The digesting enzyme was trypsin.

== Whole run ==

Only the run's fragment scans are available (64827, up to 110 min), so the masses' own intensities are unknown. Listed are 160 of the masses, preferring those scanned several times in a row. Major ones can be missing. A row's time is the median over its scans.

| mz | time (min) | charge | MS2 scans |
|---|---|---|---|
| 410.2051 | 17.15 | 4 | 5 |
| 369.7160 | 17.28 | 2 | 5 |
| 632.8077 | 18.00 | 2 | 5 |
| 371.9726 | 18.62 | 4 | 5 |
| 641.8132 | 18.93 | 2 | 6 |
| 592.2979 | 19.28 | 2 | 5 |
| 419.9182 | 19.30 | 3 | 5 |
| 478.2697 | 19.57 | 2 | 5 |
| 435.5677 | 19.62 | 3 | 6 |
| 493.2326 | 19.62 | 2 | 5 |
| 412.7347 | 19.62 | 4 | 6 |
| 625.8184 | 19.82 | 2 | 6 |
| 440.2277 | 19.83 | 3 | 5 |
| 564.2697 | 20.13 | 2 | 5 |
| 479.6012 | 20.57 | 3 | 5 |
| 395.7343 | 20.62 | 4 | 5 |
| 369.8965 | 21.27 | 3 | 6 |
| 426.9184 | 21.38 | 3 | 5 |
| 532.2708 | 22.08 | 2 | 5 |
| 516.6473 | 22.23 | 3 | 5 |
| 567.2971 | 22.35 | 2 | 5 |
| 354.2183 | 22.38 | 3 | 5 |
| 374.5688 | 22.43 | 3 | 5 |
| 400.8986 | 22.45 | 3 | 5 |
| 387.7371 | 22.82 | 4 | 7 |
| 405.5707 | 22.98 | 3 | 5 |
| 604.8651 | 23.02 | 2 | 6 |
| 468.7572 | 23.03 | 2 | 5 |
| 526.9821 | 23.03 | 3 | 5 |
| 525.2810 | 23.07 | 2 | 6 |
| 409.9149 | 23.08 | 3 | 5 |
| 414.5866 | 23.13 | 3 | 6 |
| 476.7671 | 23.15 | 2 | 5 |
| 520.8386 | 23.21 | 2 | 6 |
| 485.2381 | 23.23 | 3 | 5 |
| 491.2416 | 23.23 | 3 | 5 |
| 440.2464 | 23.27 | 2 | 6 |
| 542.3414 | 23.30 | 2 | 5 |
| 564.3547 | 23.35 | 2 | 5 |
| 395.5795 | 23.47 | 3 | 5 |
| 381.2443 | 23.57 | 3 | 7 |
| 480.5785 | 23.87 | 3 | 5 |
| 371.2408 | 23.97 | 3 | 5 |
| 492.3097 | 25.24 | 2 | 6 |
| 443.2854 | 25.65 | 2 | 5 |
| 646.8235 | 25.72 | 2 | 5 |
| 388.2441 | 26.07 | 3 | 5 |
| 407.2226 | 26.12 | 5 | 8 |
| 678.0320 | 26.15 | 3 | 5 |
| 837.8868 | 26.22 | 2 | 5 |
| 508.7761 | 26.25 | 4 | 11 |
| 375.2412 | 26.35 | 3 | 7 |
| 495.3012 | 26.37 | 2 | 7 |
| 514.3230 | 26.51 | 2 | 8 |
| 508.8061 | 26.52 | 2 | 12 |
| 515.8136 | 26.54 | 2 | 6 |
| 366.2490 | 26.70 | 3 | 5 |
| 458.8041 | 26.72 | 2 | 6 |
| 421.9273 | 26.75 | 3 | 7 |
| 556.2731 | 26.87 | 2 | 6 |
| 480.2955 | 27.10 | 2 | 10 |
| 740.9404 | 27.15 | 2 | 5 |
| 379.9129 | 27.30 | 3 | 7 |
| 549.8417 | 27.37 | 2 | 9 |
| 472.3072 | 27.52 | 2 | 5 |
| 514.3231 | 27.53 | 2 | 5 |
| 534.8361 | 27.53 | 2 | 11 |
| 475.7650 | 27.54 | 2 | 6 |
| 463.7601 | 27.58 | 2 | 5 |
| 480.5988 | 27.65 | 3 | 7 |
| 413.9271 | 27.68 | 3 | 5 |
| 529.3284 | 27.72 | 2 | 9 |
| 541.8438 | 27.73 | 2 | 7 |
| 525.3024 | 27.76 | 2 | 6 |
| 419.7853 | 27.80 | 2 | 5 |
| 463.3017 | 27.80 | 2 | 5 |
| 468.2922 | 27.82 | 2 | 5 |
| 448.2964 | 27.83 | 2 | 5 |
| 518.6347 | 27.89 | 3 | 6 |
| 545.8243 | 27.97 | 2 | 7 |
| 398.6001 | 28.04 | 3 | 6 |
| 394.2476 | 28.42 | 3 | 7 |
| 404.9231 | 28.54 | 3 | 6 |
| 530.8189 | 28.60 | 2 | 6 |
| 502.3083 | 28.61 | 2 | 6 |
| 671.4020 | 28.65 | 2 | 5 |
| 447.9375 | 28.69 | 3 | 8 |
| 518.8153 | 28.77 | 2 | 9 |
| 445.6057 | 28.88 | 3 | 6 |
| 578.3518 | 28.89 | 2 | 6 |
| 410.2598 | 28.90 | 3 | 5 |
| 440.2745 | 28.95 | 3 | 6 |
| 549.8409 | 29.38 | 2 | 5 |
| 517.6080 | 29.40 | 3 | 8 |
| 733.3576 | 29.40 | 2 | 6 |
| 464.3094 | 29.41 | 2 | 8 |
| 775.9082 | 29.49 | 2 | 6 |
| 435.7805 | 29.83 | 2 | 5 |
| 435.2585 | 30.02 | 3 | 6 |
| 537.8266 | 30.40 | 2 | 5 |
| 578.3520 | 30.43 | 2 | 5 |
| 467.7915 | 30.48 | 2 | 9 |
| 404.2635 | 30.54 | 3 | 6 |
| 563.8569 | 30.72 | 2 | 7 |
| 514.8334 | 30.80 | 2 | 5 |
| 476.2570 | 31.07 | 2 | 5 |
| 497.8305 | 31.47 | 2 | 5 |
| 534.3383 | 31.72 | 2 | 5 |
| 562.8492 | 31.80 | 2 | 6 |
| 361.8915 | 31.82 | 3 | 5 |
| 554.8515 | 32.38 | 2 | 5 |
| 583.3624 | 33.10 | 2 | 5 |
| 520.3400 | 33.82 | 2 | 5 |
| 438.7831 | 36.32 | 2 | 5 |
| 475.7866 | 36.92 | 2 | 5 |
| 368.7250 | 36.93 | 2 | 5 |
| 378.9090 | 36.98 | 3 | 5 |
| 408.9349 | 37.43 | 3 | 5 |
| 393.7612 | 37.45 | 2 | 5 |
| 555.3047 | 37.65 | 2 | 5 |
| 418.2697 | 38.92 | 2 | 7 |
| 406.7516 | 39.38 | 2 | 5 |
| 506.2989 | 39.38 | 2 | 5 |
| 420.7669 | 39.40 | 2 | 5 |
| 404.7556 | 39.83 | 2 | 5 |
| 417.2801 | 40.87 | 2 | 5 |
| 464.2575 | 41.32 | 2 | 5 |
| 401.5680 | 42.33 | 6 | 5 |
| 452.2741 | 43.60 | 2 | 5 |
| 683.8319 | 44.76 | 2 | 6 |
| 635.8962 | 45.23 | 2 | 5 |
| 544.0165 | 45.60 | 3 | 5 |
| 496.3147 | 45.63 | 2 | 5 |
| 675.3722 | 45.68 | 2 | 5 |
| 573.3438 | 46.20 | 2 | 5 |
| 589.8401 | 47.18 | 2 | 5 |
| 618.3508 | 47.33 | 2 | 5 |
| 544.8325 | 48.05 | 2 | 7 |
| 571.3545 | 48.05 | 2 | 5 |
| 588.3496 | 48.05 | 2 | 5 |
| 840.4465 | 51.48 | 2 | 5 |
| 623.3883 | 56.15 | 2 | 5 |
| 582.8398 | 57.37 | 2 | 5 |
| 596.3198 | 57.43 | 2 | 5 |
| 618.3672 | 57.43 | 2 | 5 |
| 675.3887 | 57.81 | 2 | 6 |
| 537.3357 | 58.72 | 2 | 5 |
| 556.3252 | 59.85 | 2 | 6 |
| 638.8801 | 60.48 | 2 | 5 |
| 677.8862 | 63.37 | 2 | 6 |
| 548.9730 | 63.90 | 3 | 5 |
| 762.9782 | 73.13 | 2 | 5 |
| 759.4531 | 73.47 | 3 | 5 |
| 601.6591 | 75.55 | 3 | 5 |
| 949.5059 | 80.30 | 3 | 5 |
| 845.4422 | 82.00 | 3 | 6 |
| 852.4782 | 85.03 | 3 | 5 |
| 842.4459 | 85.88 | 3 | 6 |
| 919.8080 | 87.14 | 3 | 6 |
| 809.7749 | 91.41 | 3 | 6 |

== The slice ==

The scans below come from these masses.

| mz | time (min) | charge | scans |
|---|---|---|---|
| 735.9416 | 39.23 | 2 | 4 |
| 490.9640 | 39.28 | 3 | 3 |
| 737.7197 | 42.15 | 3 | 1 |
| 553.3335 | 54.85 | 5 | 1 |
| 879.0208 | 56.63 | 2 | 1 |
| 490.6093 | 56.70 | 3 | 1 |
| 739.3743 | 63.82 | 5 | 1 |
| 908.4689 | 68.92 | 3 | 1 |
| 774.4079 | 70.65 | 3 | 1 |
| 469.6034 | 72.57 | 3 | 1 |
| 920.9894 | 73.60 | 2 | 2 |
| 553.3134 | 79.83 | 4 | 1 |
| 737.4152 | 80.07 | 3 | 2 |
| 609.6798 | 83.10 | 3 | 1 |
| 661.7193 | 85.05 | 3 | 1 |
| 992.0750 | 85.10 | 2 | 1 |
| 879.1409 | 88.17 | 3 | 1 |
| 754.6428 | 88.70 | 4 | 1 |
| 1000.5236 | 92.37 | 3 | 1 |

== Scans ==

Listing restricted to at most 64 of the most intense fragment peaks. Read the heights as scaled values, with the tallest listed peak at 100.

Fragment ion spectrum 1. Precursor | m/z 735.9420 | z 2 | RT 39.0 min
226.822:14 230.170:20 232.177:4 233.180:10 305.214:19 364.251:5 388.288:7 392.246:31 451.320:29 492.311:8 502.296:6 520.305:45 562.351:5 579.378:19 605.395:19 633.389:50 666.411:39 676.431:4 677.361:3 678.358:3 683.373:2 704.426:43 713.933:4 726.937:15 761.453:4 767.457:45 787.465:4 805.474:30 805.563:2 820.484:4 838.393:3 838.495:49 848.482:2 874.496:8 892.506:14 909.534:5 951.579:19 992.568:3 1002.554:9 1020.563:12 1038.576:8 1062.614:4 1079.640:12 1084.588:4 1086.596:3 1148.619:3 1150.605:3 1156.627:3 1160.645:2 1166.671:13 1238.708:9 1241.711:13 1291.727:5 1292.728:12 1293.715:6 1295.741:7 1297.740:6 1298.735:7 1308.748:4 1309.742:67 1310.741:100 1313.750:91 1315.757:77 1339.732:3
Ranked matches:
1. [TMTpro]-SQIATSQK[TMTpro], confident
Ions assigned: {"305.214": "tag ion", "364.251": "a_1+", "392.246": "b_1+", "451.320": "y_1+", "492.311": "a_2+", "502.296": "b_2-H2O+", "520.305": "b_2+", "562.351": "y_2-NH3+", "579.378": "y_2+", "605.395": "a_3+", "633.389": "b_3+", "666.411": "y_3+", "676.431": "a_4+", "704.426": "b_4+", "726.937": "parent-H2O++", "767.457": "y_4+", "787.465": "b_5-H2O+", "805.474": "b_5+", "820.484": "y_5-H2O+", "838.495": "y_5+", "874.496": "b_6-H2O+", "892.506": "b_6+", "951.579": "y_6+", "992.568": "a_7+", "1002.554": "b_7-H2O+", "1020.563": "b_7+", "1062.614": "y_7-NH3+", "1079.640": "y_7+"}

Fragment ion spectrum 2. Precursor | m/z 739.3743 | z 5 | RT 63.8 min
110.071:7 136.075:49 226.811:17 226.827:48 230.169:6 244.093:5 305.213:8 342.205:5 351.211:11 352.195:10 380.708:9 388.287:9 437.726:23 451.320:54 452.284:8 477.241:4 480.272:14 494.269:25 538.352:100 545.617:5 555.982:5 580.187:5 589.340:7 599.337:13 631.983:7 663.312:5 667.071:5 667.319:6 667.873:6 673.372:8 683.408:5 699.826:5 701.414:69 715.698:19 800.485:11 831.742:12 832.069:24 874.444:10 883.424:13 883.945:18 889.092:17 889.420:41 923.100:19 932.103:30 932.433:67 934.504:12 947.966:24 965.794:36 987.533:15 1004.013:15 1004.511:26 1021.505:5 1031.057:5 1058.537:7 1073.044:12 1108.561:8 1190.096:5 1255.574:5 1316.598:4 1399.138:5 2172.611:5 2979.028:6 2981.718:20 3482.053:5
Ranked matches:
1. [TMTpro]-FHNGNLPLHEN[Deamidated]GMQIHAYNGDEVVYSK[TMTpro], probable
Ions assigned: {"110.071": "immonium H", "136.075": "immonium Y", "305.213": "tag ion", "342.205": "y_3-H2O++", "351.211": "y_3++", "352.195": "b_3++", "380.708": "b_4++", "437.726": "b_5++", "451.320": "y_1+", "452.284": "b_1+", "494.269": "b_6++", "538.352": "y_2+", "589.340": "b_2+", "599.337": "b_8++", "667.873": "b_9++", "683.408": "y_3-H2O+", "701.414": "y_3+", "715.698": "b_16+++", "800.485": "y_4+", "831.742": "b_19+++", "874.444": "b_5+", "883.945": "b_13++", "889.092": "b_21+++", "889.420": "b_21+++ iso1", "932.103": "b_22+++", "932.433": "b_22+++ iso1", "947.966": "b_14++", "987.533": "b_6+", "1004.511": "b_15++", "1073.044": "b_16++", "1108.561": "b_17++", "1190.096": "b_18++"}

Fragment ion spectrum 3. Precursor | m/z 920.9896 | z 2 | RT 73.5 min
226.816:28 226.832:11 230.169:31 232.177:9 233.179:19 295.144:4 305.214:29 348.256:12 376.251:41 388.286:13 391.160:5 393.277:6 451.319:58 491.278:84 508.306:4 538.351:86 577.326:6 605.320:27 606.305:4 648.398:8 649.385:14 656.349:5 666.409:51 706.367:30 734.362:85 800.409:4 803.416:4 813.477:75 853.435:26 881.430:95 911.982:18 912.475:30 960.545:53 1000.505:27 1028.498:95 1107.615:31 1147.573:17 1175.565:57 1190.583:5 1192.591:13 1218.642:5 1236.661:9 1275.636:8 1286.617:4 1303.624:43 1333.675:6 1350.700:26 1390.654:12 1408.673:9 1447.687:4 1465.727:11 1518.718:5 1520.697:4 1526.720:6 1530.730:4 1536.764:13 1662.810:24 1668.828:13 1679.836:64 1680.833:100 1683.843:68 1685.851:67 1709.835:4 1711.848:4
Ranked matches:
1. [TMTpro]-ADNEFFFQSK[TMTpro], confident
Ions assigned: {"295.144": "FF internal", "305.214": "tag ion", "348.256": "a_1+", "376.251": "b_1+", "391.160": "NEF internal", "451.319": "y_1+", "491.278": "b_2+", "538.351": "y_2+", "577.326": "a_3+", "605.320": "b_3+", "648.398": "y_3-H2O+", "649.385": "y_3-NH3+", "666.409": "y_3+", "706.367": "a_4+", "734.362": "b_4+", "813.477": "y_4+", "853.435": "a_5+", "881.430": "b_5+", "911.982": "parent-H2O++", "912.475": "parent-NH3++", "960.545": "y_5+", "1000.505": "a_6+", "1028.498": "b_6+", "1107.615": "y_6+", "1147.573": "a_7+", "1175.565": "b_7+", "1218.642": "y_7-H2O+", "1236.661": "y_7+", "1275.636": "a_8+", "1303.624": "b_8+", "1333.675": "y_8-NH3+", "1350.700": "y_8+", "1390.654": "b_9+", "1465.727": "y_9+"}

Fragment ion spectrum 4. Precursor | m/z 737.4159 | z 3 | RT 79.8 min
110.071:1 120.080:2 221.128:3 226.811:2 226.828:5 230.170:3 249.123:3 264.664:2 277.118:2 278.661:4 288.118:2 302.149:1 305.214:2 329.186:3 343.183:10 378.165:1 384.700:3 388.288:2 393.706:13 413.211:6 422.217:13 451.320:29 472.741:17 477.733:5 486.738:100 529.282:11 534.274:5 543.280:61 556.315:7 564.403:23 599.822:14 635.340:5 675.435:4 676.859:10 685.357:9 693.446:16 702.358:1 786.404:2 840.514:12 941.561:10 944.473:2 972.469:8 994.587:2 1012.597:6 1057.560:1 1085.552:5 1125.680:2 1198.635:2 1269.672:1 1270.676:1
Ranked matches:
1. [TMTpro]-NHETGELLATFELK[TMTpro], confident
Ions assigned: {"110.071": "immonium H", "120.080": "immonium F", "221.128": "TF-CO internal", "249.123": "TF internal", "277.118": "FE internal", "278.661": "b_2++", "288.118": "ETG internal", "305.214": "tag ion", "343.183": "b_3++", "378.165": "TFE internal", "384.700": "b_4-H2O++", "393.706": "b_4++", "413.211": "b_5-H2O++", "422.217": "b_5++", "451.320": "y_1+", "477.733": "b_6-H2O++", "486.738": "b_6++", "534.274": "b_7-H2O++", "543.280": "b_7++", "556.315": "b_2+", "564.403": "y_2+", "599.822": "b_8++", "635.340": "b_9++", "675.435": "y_3-H2O+", "676.859": "b_10-H2O++", "685.357": "b_3+", "693.446": "y_3+", "786.404": "b_4+", "840.514": "y_4+", "941.561": "y_5+", "944.473": "a_6+", "972.469": "b_6+", "994.587": "y_6-H2O+", "1012.597": "y_6+", "1057.560": "a_7+", "1085.552": "b_7+", "1125.680": "y_7+", "1198.635": "b_8+", "1269.672": "b_9+", "1270.676": "b_9+ iso1"}

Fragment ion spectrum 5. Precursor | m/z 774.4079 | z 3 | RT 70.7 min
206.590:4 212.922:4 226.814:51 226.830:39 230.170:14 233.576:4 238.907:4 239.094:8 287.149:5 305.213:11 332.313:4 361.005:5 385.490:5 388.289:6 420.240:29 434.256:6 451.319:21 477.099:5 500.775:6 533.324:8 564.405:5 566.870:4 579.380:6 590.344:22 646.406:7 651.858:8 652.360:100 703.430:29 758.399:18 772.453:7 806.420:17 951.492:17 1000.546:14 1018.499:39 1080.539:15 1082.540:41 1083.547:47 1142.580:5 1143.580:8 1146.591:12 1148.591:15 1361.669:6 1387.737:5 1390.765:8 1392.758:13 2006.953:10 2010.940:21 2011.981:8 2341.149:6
Ranked matches:
1. [TMTpro]-DIGSEPDFRPMSFSK[TMTpro], confident
Ions assigned: {"305.213": "tag ion", "420.240": "b_1+", "451.319": "y_1+", "500.775": "y_6++", "533.324": "b_2+", "590.344": "b_3+", "652.360": "y_8++", "758.399": "y_10++", "772.453": "y_4+", "806.420": "b_5+", "951.492": "y_14++", "1000.546": "y_6+", "1018.499": "b_7+"}

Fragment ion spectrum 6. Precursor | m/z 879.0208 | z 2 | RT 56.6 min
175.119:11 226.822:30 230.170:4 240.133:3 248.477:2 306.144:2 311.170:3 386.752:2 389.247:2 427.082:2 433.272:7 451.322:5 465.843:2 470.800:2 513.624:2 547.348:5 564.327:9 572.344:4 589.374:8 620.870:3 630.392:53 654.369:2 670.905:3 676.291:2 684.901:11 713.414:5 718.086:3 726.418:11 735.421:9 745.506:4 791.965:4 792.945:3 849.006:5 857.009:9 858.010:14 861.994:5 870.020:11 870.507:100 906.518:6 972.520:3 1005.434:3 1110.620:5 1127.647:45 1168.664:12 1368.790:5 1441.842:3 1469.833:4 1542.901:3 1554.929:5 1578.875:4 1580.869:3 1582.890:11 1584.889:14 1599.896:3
Ranked matches:
1. [TMTpro]-QRPVNLDLQTIR, confident
Ions assigned: {"175.119": "y_1+", "311.170": "PVN internal", "389.247": "y_3+", "433.272": "b_1+", "564.327": "b_7++", "572.344": "b_2-NH3+", "589.374": "b_2+", "620.870": "b_8++", "630.392": "y_5+", "654.369": "y_11-NH3++", "684.901": "b_9++", "726.418": "b_10-H2O++", "735.421": "b_10++", "791.965": "b_11++", "870.020": "parent-H2O++", "870.507": "parent-NH3++", "1110.620": "b_7-NH3+", "1127.647": "b_7+", "1168.664": "y_10+", "1368.790": "b_9+", "1441.842": "a_10+", "1469.833": "b_10+"}

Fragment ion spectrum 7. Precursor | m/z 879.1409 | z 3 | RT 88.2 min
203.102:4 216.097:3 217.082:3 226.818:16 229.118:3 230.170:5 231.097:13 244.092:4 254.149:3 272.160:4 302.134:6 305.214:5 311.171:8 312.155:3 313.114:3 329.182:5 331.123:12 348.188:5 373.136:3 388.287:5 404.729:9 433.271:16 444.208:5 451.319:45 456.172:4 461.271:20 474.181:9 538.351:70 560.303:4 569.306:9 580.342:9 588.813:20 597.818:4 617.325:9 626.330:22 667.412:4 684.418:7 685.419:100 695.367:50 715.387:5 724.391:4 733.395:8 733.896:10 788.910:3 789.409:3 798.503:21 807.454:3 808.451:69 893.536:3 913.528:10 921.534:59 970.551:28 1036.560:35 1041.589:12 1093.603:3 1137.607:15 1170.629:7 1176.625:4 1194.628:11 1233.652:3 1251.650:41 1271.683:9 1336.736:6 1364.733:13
Ranked matches:
1. [TMTpro]-QFDLIDTGGITEAGDIFSK[TMTpro], confident
Ions assigned: {"203.102": "TE-CO internal", "216.097": "TGG internal", "217.082": "DT internal", "229.118": "DL internal", "231.097": "TE internal", "244.092": "AGD internal", "254.149": "GIT-H2O internal", "272.160": "GIT internal", "302.134": "TEA internal", "305.214": "tag ion", "329.182": "TGGI internal", "331.123": "DTGG internal", "373.136": "EAGD internal", "433.271": "b_1+", "451.319": "y_1+", "538.351": "y_2+", "580.342": "b_2+", "667.412": "y_3-H2O+", "685.419": "y_3+", "695.367": "b_3+", "798.503": "y_4+", "808.451": "b_4+", "893.536": "a_5+", "913.528": "y_5+", "921.534": "b_5+", "970.551": "y_6+", "1036.560": "b_6+", "1041.589": "y_7+", "1137.607": "b_7+", "1170.629": "y_8+", "1176.625": "b_8-H2O+", "1194.628": "b_8+", "1233.652": "b_9-H2O+", "1251.650": "b_9+", "1271.683": "y_9+", "1336.736": "a_10+", "1364.733": "b_10+"}

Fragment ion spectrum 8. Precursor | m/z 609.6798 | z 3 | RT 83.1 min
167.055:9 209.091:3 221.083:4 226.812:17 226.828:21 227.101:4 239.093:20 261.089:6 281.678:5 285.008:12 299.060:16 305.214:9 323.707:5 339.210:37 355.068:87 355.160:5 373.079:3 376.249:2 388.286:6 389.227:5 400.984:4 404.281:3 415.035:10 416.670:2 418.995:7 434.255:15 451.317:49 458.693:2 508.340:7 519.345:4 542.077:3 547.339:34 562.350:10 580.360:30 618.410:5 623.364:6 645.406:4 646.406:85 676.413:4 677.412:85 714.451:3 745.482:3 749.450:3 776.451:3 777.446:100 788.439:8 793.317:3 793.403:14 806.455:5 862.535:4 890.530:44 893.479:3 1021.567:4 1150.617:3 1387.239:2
Ranked matches:
1. [TMTpro]-EIVMLMEPEK[TMTpro], confident
Ions assigned: {"209.091": "EP-H2O internal", "227.101": "EP internal", "261.089": "ME internal", "281.678": "y_2-H2O++", "305.214": "tag ion", "339.210": "y_3++", "434.255": "b_1+", "451.317": "y_1+", "519.345": "a_2+", "547.339": "b_2+", "562.350": "y_2-H2O+", "580.360": "y_2+", "618.410": "a_3+", "646.406": "b_3+", "677.412": "y_3+", "749.450": "a_4+", "777.446": "b_4+", "788.439": "y_4-H2O+", "806.455": "y_4+", "862.535": "a_5+", "890.530": "b_5+", "1021.567": "b_6+", "1150.617": "b_7+"}

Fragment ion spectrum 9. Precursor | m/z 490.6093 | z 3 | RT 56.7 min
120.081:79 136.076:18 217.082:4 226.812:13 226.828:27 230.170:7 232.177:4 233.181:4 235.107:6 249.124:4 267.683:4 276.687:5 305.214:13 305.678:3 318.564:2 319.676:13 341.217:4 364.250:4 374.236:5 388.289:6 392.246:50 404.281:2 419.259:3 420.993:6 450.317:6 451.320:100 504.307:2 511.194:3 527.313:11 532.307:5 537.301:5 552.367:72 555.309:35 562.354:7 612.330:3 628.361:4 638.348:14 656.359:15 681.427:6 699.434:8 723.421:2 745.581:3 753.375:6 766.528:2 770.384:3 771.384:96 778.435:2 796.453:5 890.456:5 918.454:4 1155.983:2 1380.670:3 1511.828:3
Ranked matches:
1. [TMTpro]-SYTDFTK[TMTpro], confident
Ions assigned: {"120.081": "immonium F", "136.076": "immonium Y", "217.082": "TD internal", "249.124": "FT internal", "267.683": "y_2-H2O++", "276.687": "y_2++", "305.214": "tag ion", "341.217": "y_3-H2O++", "364.250": "a_1+", "392.246": "b_1+", "451.320": "y_1+", "527.313": "a_2+", "537.301": "b_2-H2O+", "552.367": "y_2+", "555.309": "b_2+", "628.361": "a_3+", "638.348": "b_3-H2O+", "656.359": "b_3+", "681.427": "y_3-H2O+", "699.434": "y_3+", "753.375": "b_4-H2O+", "771.384": "b_4+", "796.453": "y_4-H2O+", "890.456": "a_5+", "918.454": "b_5+"}

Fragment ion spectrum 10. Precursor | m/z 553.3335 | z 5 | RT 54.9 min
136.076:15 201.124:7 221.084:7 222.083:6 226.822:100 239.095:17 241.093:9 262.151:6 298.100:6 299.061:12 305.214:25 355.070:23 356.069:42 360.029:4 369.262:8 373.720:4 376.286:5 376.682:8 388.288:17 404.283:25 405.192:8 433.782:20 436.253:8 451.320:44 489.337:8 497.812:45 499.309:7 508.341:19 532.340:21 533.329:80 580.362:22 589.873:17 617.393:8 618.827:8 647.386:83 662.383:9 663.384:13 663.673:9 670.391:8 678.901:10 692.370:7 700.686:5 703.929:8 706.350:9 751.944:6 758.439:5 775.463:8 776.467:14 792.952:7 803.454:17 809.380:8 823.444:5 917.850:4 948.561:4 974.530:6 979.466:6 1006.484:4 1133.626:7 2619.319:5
Ranked matches:
1. [TMTpro]-K[TMTpro]EQALDITK[TMTpro]NEEK[TMTpro], possible
2. [TMTpro]-K[TMTpro]EQALDLTK[TMTpro]NEEK[TMTpro], possible
I/L variants: identical fragment masses.
Ions assigned (first sequence): {"305.214": "tag ion", "369.262": "b_1++", "433.782": "b_2++", "451.320": "y_1+", "497.812": "b_3++", "533.329": "b_4++", "580.362": "y_2+", "589.873": "b_5++", "647.386": "b_6++", "670.391": "y_6-NH3++", "678.901": "y_6++", "703.929": "b_7++", "792.952": "y_8++", "823.444": "y_4+"}

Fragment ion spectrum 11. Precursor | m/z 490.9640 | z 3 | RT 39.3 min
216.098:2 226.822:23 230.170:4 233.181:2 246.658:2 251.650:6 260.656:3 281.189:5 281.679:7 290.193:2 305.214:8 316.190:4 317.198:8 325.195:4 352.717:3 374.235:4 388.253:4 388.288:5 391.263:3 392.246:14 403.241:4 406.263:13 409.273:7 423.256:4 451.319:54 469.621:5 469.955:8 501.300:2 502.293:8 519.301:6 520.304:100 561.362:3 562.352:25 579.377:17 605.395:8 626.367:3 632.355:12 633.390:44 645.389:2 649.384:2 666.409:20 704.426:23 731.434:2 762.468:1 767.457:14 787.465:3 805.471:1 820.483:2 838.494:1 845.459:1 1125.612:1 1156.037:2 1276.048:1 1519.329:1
Same neutral mass as scan 1, at another charge and at about the same time. Shared peaks include that scan's b_3+, b_4+, b_5+, y_1+, y_2+, y_3+, y_4+ and y_5+.
Ranked matches:
1. [TMTpro]-SQIATSQK[TMTpro], confident
Ions assigned: {"216.098": "SQ internal", "281.679": "y_2-NH3++", "290.193": "y_2++", "305.214": "tag ion", "325.195": "y_3-NH3++", "392.246": "b_1+", "451.319": "y_1+", "502.293": "b_2-H2O+", "520.304": "b_2+", "562.352": "y_2-NH3+", "579.377": "y_2+", "605.395": "a_3+", "633.390": "b_3+", "649.384": "y_3-NH3+", "666.409": "y_3+", "704.426": "b_4+", "767.457": "y_4+", "787.465": "b_5-H2O+", "805.471": "b_5+", "820.483": "y_5-H2O+", "838.494": "y_5+"}

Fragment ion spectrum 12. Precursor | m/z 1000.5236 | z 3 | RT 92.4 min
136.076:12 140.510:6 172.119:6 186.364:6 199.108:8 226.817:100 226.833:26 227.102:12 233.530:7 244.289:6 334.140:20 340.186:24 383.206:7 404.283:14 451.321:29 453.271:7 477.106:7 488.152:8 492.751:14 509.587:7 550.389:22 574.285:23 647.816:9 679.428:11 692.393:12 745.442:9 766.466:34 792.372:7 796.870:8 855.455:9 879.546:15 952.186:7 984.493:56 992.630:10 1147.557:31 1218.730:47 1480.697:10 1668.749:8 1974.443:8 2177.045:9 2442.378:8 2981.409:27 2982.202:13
Ranked matches:
1. [TMTpro]-VSGGSYEYFEGMGLPELISEVK[TMTpro], confident
Ions assigned: {"136.076": "immonium Y", "199.108": "PE-CO internal", "227.102": "PE internal", "334.140": "FEG internal", "340.186": "LPE internal", "404.283": "b_1+", "451.321": "y_1+", "453.271": "LPEL internal", "550.389": "y_2+", "679.428": "y_3+", "692.393": "b_5+", "766.466": "y_4+", "855.455": "b_6+", "879.546": "y_5+", "984.493": "b_7+", "992.630": "y_6+", "1147.557": "b_8+", "1218.730": "y_8+", "1480.697": "b_11+", "1668.749": "b_13+"}

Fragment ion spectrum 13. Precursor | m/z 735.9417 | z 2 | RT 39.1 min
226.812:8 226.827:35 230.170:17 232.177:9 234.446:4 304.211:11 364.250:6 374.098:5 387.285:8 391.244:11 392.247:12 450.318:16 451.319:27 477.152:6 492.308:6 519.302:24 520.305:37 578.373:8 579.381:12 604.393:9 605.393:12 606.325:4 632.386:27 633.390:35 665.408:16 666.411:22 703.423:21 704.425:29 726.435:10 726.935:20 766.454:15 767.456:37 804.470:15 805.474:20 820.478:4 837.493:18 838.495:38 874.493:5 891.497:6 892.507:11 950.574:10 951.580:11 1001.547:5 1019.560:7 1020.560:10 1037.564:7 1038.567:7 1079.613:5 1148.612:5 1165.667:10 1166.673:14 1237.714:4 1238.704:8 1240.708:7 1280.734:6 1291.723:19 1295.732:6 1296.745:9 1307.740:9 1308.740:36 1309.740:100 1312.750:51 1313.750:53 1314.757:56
The same precursor as scan 1 and at about the same time. The peaks in common include that scan's b_6+, b_7+, y_1+, y_2+, y_3+, y_4+, y_5+ and y_6+.
Ranked matches:
1. [TMTpro]-SQIATSQK[TMTpro], confident
Ions assigned: {"364.250": "a_1+", "392.247": "b_1+", "451.319": "y_1+", "492.308": "a_2+", "520.305": "b_2+", "579.381": "y_2+", "605.393": "a_3+", "633.390": "b_3+", "666.411": "y_3+", "704.425": "b_4+", "726.935": "parent-H2O++", "767.456": "y_4+", "805.474": "b_5+", "820.478": "y_5-H2O+", "838.495": "y_5+", "874.493": "b_6-H2O+", "892.507": "b_6+", "951.580": "y_6+", "1020.560": "b_7+"}

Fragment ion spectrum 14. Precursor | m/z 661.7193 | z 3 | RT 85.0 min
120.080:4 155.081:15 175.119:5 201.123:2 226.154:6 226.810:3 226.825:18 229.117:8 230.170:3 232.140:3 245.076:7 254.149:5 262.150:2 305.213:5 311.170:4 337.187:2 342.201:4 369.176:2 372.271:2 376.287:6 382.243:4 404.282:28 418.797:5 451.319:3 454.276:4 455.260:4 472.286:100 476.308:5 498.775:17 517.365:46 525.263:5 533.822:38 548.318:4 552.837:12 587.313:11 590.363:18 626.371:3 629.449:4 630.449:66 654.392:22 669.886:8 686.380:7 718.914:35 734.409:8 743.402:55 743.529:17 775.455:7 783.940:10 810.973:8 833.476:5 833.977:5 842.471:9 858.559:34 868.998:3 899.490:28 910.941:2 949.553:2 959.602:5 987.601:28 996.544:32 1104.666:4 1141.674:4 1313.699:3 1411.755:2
Ranked matches:
1. [TMTpro]-VLLLDEPGVGVDPISR, confident
Ions assigned: {"155.081": "PG internal", "175.119": "y_1+", "201.123": "IS internal", "229.117": "LD internal", "245.076": "DE internal", "254.149": "PGV internal", "262.150": "y_2+", "305.213": "tag ion", "311.170": "PGVG internal", "342.201": "LLD internal", "369.176": "GVDP internal", "376.287": "a_1+", "404.282": "b_1+", "454.276": "y_4-H2O+", "455.260": "y_4-NH3+", "472.286": "y_4+", "498.775": "y_10++", "517.365": "b_2+", "525.263": "PGVGVD internal", "587.313": "y_5+", "630.449": "b_3+", "686.380": "y_6+", "743.402": "y_7+", "743.529": "b_4+", "842.471": "y_8+", "858.559": "b_5+", "899.490": "y_9+", "959.602": "a_6+", "987.601": "b_6+", "996.544": "y_10+", "1141.674": "b_8+"}

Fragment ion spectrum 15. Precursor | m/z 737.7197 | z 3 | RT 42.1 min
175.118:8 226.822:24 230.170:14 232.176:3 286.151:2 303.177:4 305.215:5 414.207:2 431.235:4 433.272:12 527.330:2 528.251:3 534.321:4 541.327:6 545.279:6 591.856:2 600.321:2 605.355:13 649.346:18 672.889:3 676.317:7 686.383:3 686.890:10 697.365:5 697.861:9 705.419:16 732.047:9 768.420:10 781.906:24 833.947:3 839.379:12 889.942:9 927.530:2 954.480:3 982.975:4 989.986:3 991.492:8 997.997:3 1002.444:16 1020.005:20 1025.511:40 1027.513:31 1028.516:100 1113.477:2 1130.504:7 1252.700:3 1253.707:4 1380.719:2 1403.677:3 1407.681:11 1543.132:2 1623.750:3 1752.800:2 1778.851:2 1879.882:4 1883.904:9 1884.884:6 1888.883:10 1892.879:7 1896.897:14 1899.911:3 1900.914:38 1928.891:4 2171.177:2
Ranked matches:
1. [TMTpro]-QTDK[TMTpro]QYYMNQQR, confident
Ions assigned: {"175.118": "y_1+", "286.151": "y_2-NH3+", "303.177": "y_2+", "305.215": "tag ion", "414.207": "y_3-NH3+", "431.235": "y_3+", "433.272": "b_1+", "528.251": "y_4-NH3+", "534.321": "b_2+", "541.327": "b_4++", "545.279": "y_4+", "605.355": "b_5++", "649.346": "b_3+", "676.317": "y_5+", "686.890": "b_6++", "732.047": "parent-NH3+++", "768.420": "b_7++", "781.906": "y_9++", "833.947": "b_8++", "839.379": "y_6+", "889.942": "y_11++", "1002.444": "y_7+", "1113.477": "y_8-NH3+", "1130.504": "y_8+"}

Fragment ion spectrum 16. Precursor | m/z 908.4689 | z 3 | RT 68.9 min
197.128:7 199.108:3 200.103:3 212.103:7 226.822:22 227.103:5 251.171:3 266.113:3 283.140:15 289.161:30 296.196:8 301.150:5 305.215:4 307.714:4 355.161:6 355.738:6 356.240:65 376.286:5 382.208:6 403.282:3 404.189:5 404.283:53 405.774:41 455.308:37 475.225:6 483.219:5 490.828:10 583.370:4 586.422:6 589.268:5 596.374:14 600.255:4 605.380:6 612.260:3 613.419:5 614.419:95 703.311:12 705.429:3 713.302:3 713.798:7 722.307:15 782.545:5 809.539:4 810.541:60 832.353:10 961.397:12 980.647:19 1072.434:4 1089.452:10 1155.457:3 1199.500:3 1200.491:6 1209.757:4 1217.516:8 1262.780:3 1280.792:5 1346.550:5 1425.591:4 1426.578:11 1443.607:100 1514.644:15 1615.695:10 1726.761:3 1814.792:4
Ranked matches:
1. [TMTpro]-VPLPVVAQTAPEQQEENNADNR, confident
Ions assigned: {"197.128": "PV internal", "199.108": "PE-CO internal", "200.103": "AQ internal", "227.103": "PE internal", "283.140": "AQT-H2O internal", "289.161": "y_2+", "296.196": "PVV internal", "301.150": "AQT internal", "305.215": "tag ion", "355.161": "PEQ internal", "376.286": "a_1+", "404.189": "y_3+", "404.283": "b_1+", "475.225": "y_4+", "483.219": "PEQQ internal", "586.422": "a_3+", "589.268": "y_5+", "600.255": "y_10-H2O++", "612.260": "PEQQE internal", "614.419": "b_3+", "703.311": "y_6+", "713.302": "y_12-H2O++", "713.798": "y_12-NH3++", "722.307": "y_12++", "782.545": "a_5+", "810.541": "b_5+", "832.353": "y_7+", "961.397": "y_8+", "980.647": "b_7+", "1072.434": "y_9-NH3+", "1089.452": "y_9+", "1199.500": "y_10-H2O+", "1200.491": "y_10-NH3+", "1209.757": "b_9+", "1217.516": "y_10+", "1262.780": "b_10-H2O+", "1280.792": "b_10+", "1346.550": "y_11+", "1425.591": "y_12-H2O+", "1426.578": "y_12-NH3+", "1443.607": "y_12+", "1514.644": "y_13+", "1615.695": "y_14+", "1814.792": "y_16+"}

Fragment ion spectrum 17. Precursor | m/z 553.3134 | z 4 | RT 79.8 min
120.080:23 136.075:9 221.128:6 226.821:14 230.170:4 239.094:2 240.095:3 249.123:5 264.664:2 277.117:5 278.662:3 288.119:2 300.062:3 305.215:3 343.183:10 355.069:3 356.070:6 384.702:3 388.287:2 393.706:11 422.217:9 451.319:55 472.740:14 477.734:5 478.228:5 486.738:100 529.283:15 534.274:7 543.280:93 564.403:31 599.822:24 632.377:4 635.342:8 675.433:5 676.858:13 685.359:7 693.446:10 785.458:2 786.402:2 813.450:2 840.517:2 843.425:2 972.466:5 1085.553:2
The same neutral mass as scan 4, at another charge and at about the same time. The peaks in common include that scan's b_7+, b_7++, b_8++, b_9++, y_1+, y_2+, y_3+ and y_4+.
Ranked matches:
1. [TMTpro]-NHETGELLATFELK[TMTpro], confident
Ions assigned: {"120.080": "immonium F", "221.128": "TF-CO internal", "249.123": "TF internal", "277.117": "FE internal", "278.662": "b_2++", "288.119": "ETG internal", "305.215": "tag ion", "343.183": "b_3++", "384.702": "b_4-H2O++", "393.706": "b_4++", "422.217": "b_5++", "451.319": "y_1+", "477.734": "b_6-H2O++", "478.228": "b_6-NH3++", "486.738": "b_6++", "534.274": "b_7-H2O++", "543.280": "b_7++", "564.403": "y_2+", "599.822": "b_8++", "635.342": "b_9++", "675.433": "y_3-H2O+", "676.858": "b_10-H2O++", "685.359": "b_3+", "693.446": "y_3+", "786.402": "b_4+", "840.517": "y_4+", "843.425": "b_5+", "972.466": "b_6+", "1085.553": "b_7+"}

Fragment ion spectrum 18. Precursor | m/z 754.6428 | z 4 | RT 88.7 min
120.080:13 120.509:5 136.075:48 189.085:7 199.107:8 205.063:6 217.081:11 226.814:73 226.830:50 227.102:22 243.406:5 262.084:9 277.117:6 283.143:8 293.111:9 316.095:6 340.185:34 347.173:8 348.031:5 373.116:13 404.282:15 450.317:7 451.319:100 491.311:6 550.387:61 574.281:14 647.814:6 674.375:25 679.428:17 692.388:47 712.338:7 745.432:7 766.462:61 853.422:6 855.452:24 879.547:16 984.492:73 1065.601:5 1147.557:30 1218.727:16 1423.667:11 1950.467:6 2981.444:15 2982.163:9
Relative to scan 12, this peptide measures about 15.99 Da heavier. Recurring here: that scan's b_7+, b_8+, y_1+, y_2+, y_3+, y_4+, y_5+ and y_8+.
Ranked matches:
1. [TMTpro]-VSGGSYEYFEGM[Oxidation]GLPELISEVK[TMTpro], confident
Ions assigned: {"120.080": "immonium F", "136.075": "immonium Y", "189.085": "SE-CO internal", "199.107": "PE-CO internal", "205.063": "GM[Oxidation] internal", "217.081": "SE internal", "227.102": "PE internal", "262.084": "GM[Oxidation]G internal", "277.117": "FE internal", "293.111": "YE internal", "340.185": "LPE internal", "404.282": "b_1+", "451.319": "y_1+", "491.311": "b_2+", "550.387": "y_2+", "674.375": "b_5-H2O+", "679.428": "y_3+", "692.388": "b_5+", "766.462": "y_4+", "855.452": "b_6+", "879.547": "y_5+", "984.492": "b_7+", "1147.557": "b_8+", "1218.727": "y_8+", "1423.667": "b_10+"}

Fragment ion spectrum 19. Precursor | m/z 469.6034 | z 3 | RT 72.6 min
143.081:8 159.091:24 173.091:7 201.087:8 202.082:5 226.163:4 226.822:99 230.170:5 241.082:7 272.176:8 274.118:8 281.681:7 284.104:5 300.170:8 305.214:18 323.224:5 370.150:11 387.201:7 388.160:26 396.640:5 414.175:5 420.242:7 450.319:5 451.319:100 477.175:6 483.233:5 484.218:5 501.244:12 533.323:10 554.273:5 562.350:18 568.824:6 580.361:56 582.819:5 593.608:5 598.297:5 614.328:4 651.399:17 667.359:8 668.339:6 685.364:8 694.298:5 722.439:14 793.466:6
Ranked matches:
1. NSWLLAAAEK[TMTpro], confident
Ions assigned: {"143.081": "AA internal", "159.091": "immonium W", "173.091": "AE-CO internal", "201.087": "AE internal", "202.082": "b_2+", "226.163": "y_1++", "272.176": "WL-CO internal", "274.118": "SW internal", "281.681": "y_2-H2O++", "300.170": "WL internal", "305.214": "tag ion", "370.150": "b_3-H2O+", "387.201": "SWL internal", "388.160": "b_3+", "451.319": "y_1+", "483.233": "b_4-H2O+", "484.218": "b_4-NH3+", "501.244": "b_4+", "562.350": "y_2-H2O+", "580.361": "y_2+", "614.328": "b_5+", "651.399": "y_3+", "667.359": "b_6-H2O+", "668.339": "b_6-NH3+", "685.364": "b_6+", "722.439": "y_4+", "793.466": "y_5+"}

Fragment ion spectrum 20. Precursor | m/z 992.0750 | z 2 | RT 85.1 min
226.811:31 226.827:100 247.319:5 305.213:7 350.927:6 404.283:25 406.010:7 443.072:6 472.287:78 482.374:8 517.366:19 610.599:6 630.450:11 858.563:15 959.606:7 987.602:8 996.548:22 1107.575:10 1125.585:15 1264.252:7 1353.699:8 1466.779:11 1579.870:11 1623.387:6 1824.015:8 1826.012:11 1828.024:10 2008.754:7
Same neutral mass as scan 14, at another charge and at about the same time. Shared peaks include that scan's b_1+, b_2+, b_3+, b_5+, b_6+, y_4+ and y_10+.
Ranked matches:
1. [TMTpro]-VLLLDEPGVGVDPISR, probable
Ions assigned: {"305.213": "tag ion", "404.283": "b_1+", "472.287": "y_4+", "517.366": "b_2+", "630.450": "b_3+", "858.563": "b_5+", "959.606": "a_6+", "987.602": "b_6+", "996.548": "y_10+", "1107.575": "y_11-H2O+", "1125.585": "y_11+", "1353.699": "y_13+", "1466.779": "y_14+", "1579.870": "y_15+"}

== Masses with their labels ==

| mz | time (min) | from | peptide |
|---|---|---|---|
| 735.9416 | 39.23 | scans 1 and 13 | [TMTpro]-SQIATSQK[TMTpro] |
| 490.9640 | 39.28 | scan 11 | [TMTpro]-SQIATSQK[TMTpro] |
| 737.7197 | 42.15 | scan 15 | [TMTpro]-QTDK[TMTpro]QYYMNQQR |
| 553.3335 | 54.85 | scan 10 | [TMTpro]-K[TMTpro]EQALDITK[TMTpro]NEEK[TMTpro] (I or L uncertain) |
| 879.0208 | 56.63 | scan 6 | [TMTpro]-QRPVNLDLQTIR |
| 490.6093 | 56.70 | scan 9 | [TMTpro]-SYTDFTK[TMTpro] |
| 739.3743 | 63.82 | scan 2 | [TMTpro]-FHNGNLPLHEN[Deamidated]GMQIHAYNGDEVVYSK[TMTpro] |
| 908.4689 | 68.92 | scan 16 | [TMTpro]-VPLPVVAQTAPEQQEENNADNR |
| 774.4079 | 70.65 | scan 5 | [TMTpro]-DIGSEPDFRPMSFSK[TMTpro] |
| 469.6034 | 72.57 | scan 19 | NSWLLAAAEK[TMTpro] |
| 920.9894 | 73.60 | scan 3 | [TMTpro]-ADNEFFFQSK[TMTpro] |
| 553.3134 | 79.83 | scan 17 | [TMTpro]-NHETGELLATFELK[TMTpro] |
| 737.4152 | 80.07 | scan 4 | [TMTpro]-NHETGELLATFELK[TMTpro] |
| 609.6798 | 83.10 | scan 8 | [TMTpro]-EIVMLMEPEK[TMTpro] |
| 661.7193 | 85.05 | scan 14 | [TMTpro]-VLLLDEPGVGVDPISR |
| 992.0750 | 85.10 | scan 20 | [TMTpro]-VLLLDEPGVGVDPISR |
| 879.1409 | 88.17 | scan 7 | [TMTpro]-QFDLIDTGGITEAGDIFSK[TMTpro] |
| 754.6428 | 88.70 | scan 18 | [TMTpro]-VSGGSYEYFEGM[Oxidation]GLPELISEVK[TMTpro] |
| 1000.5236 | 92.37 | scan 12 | [TMTpro]-VSGGSYEYFEGMGLPELISEVK[TMTpro] |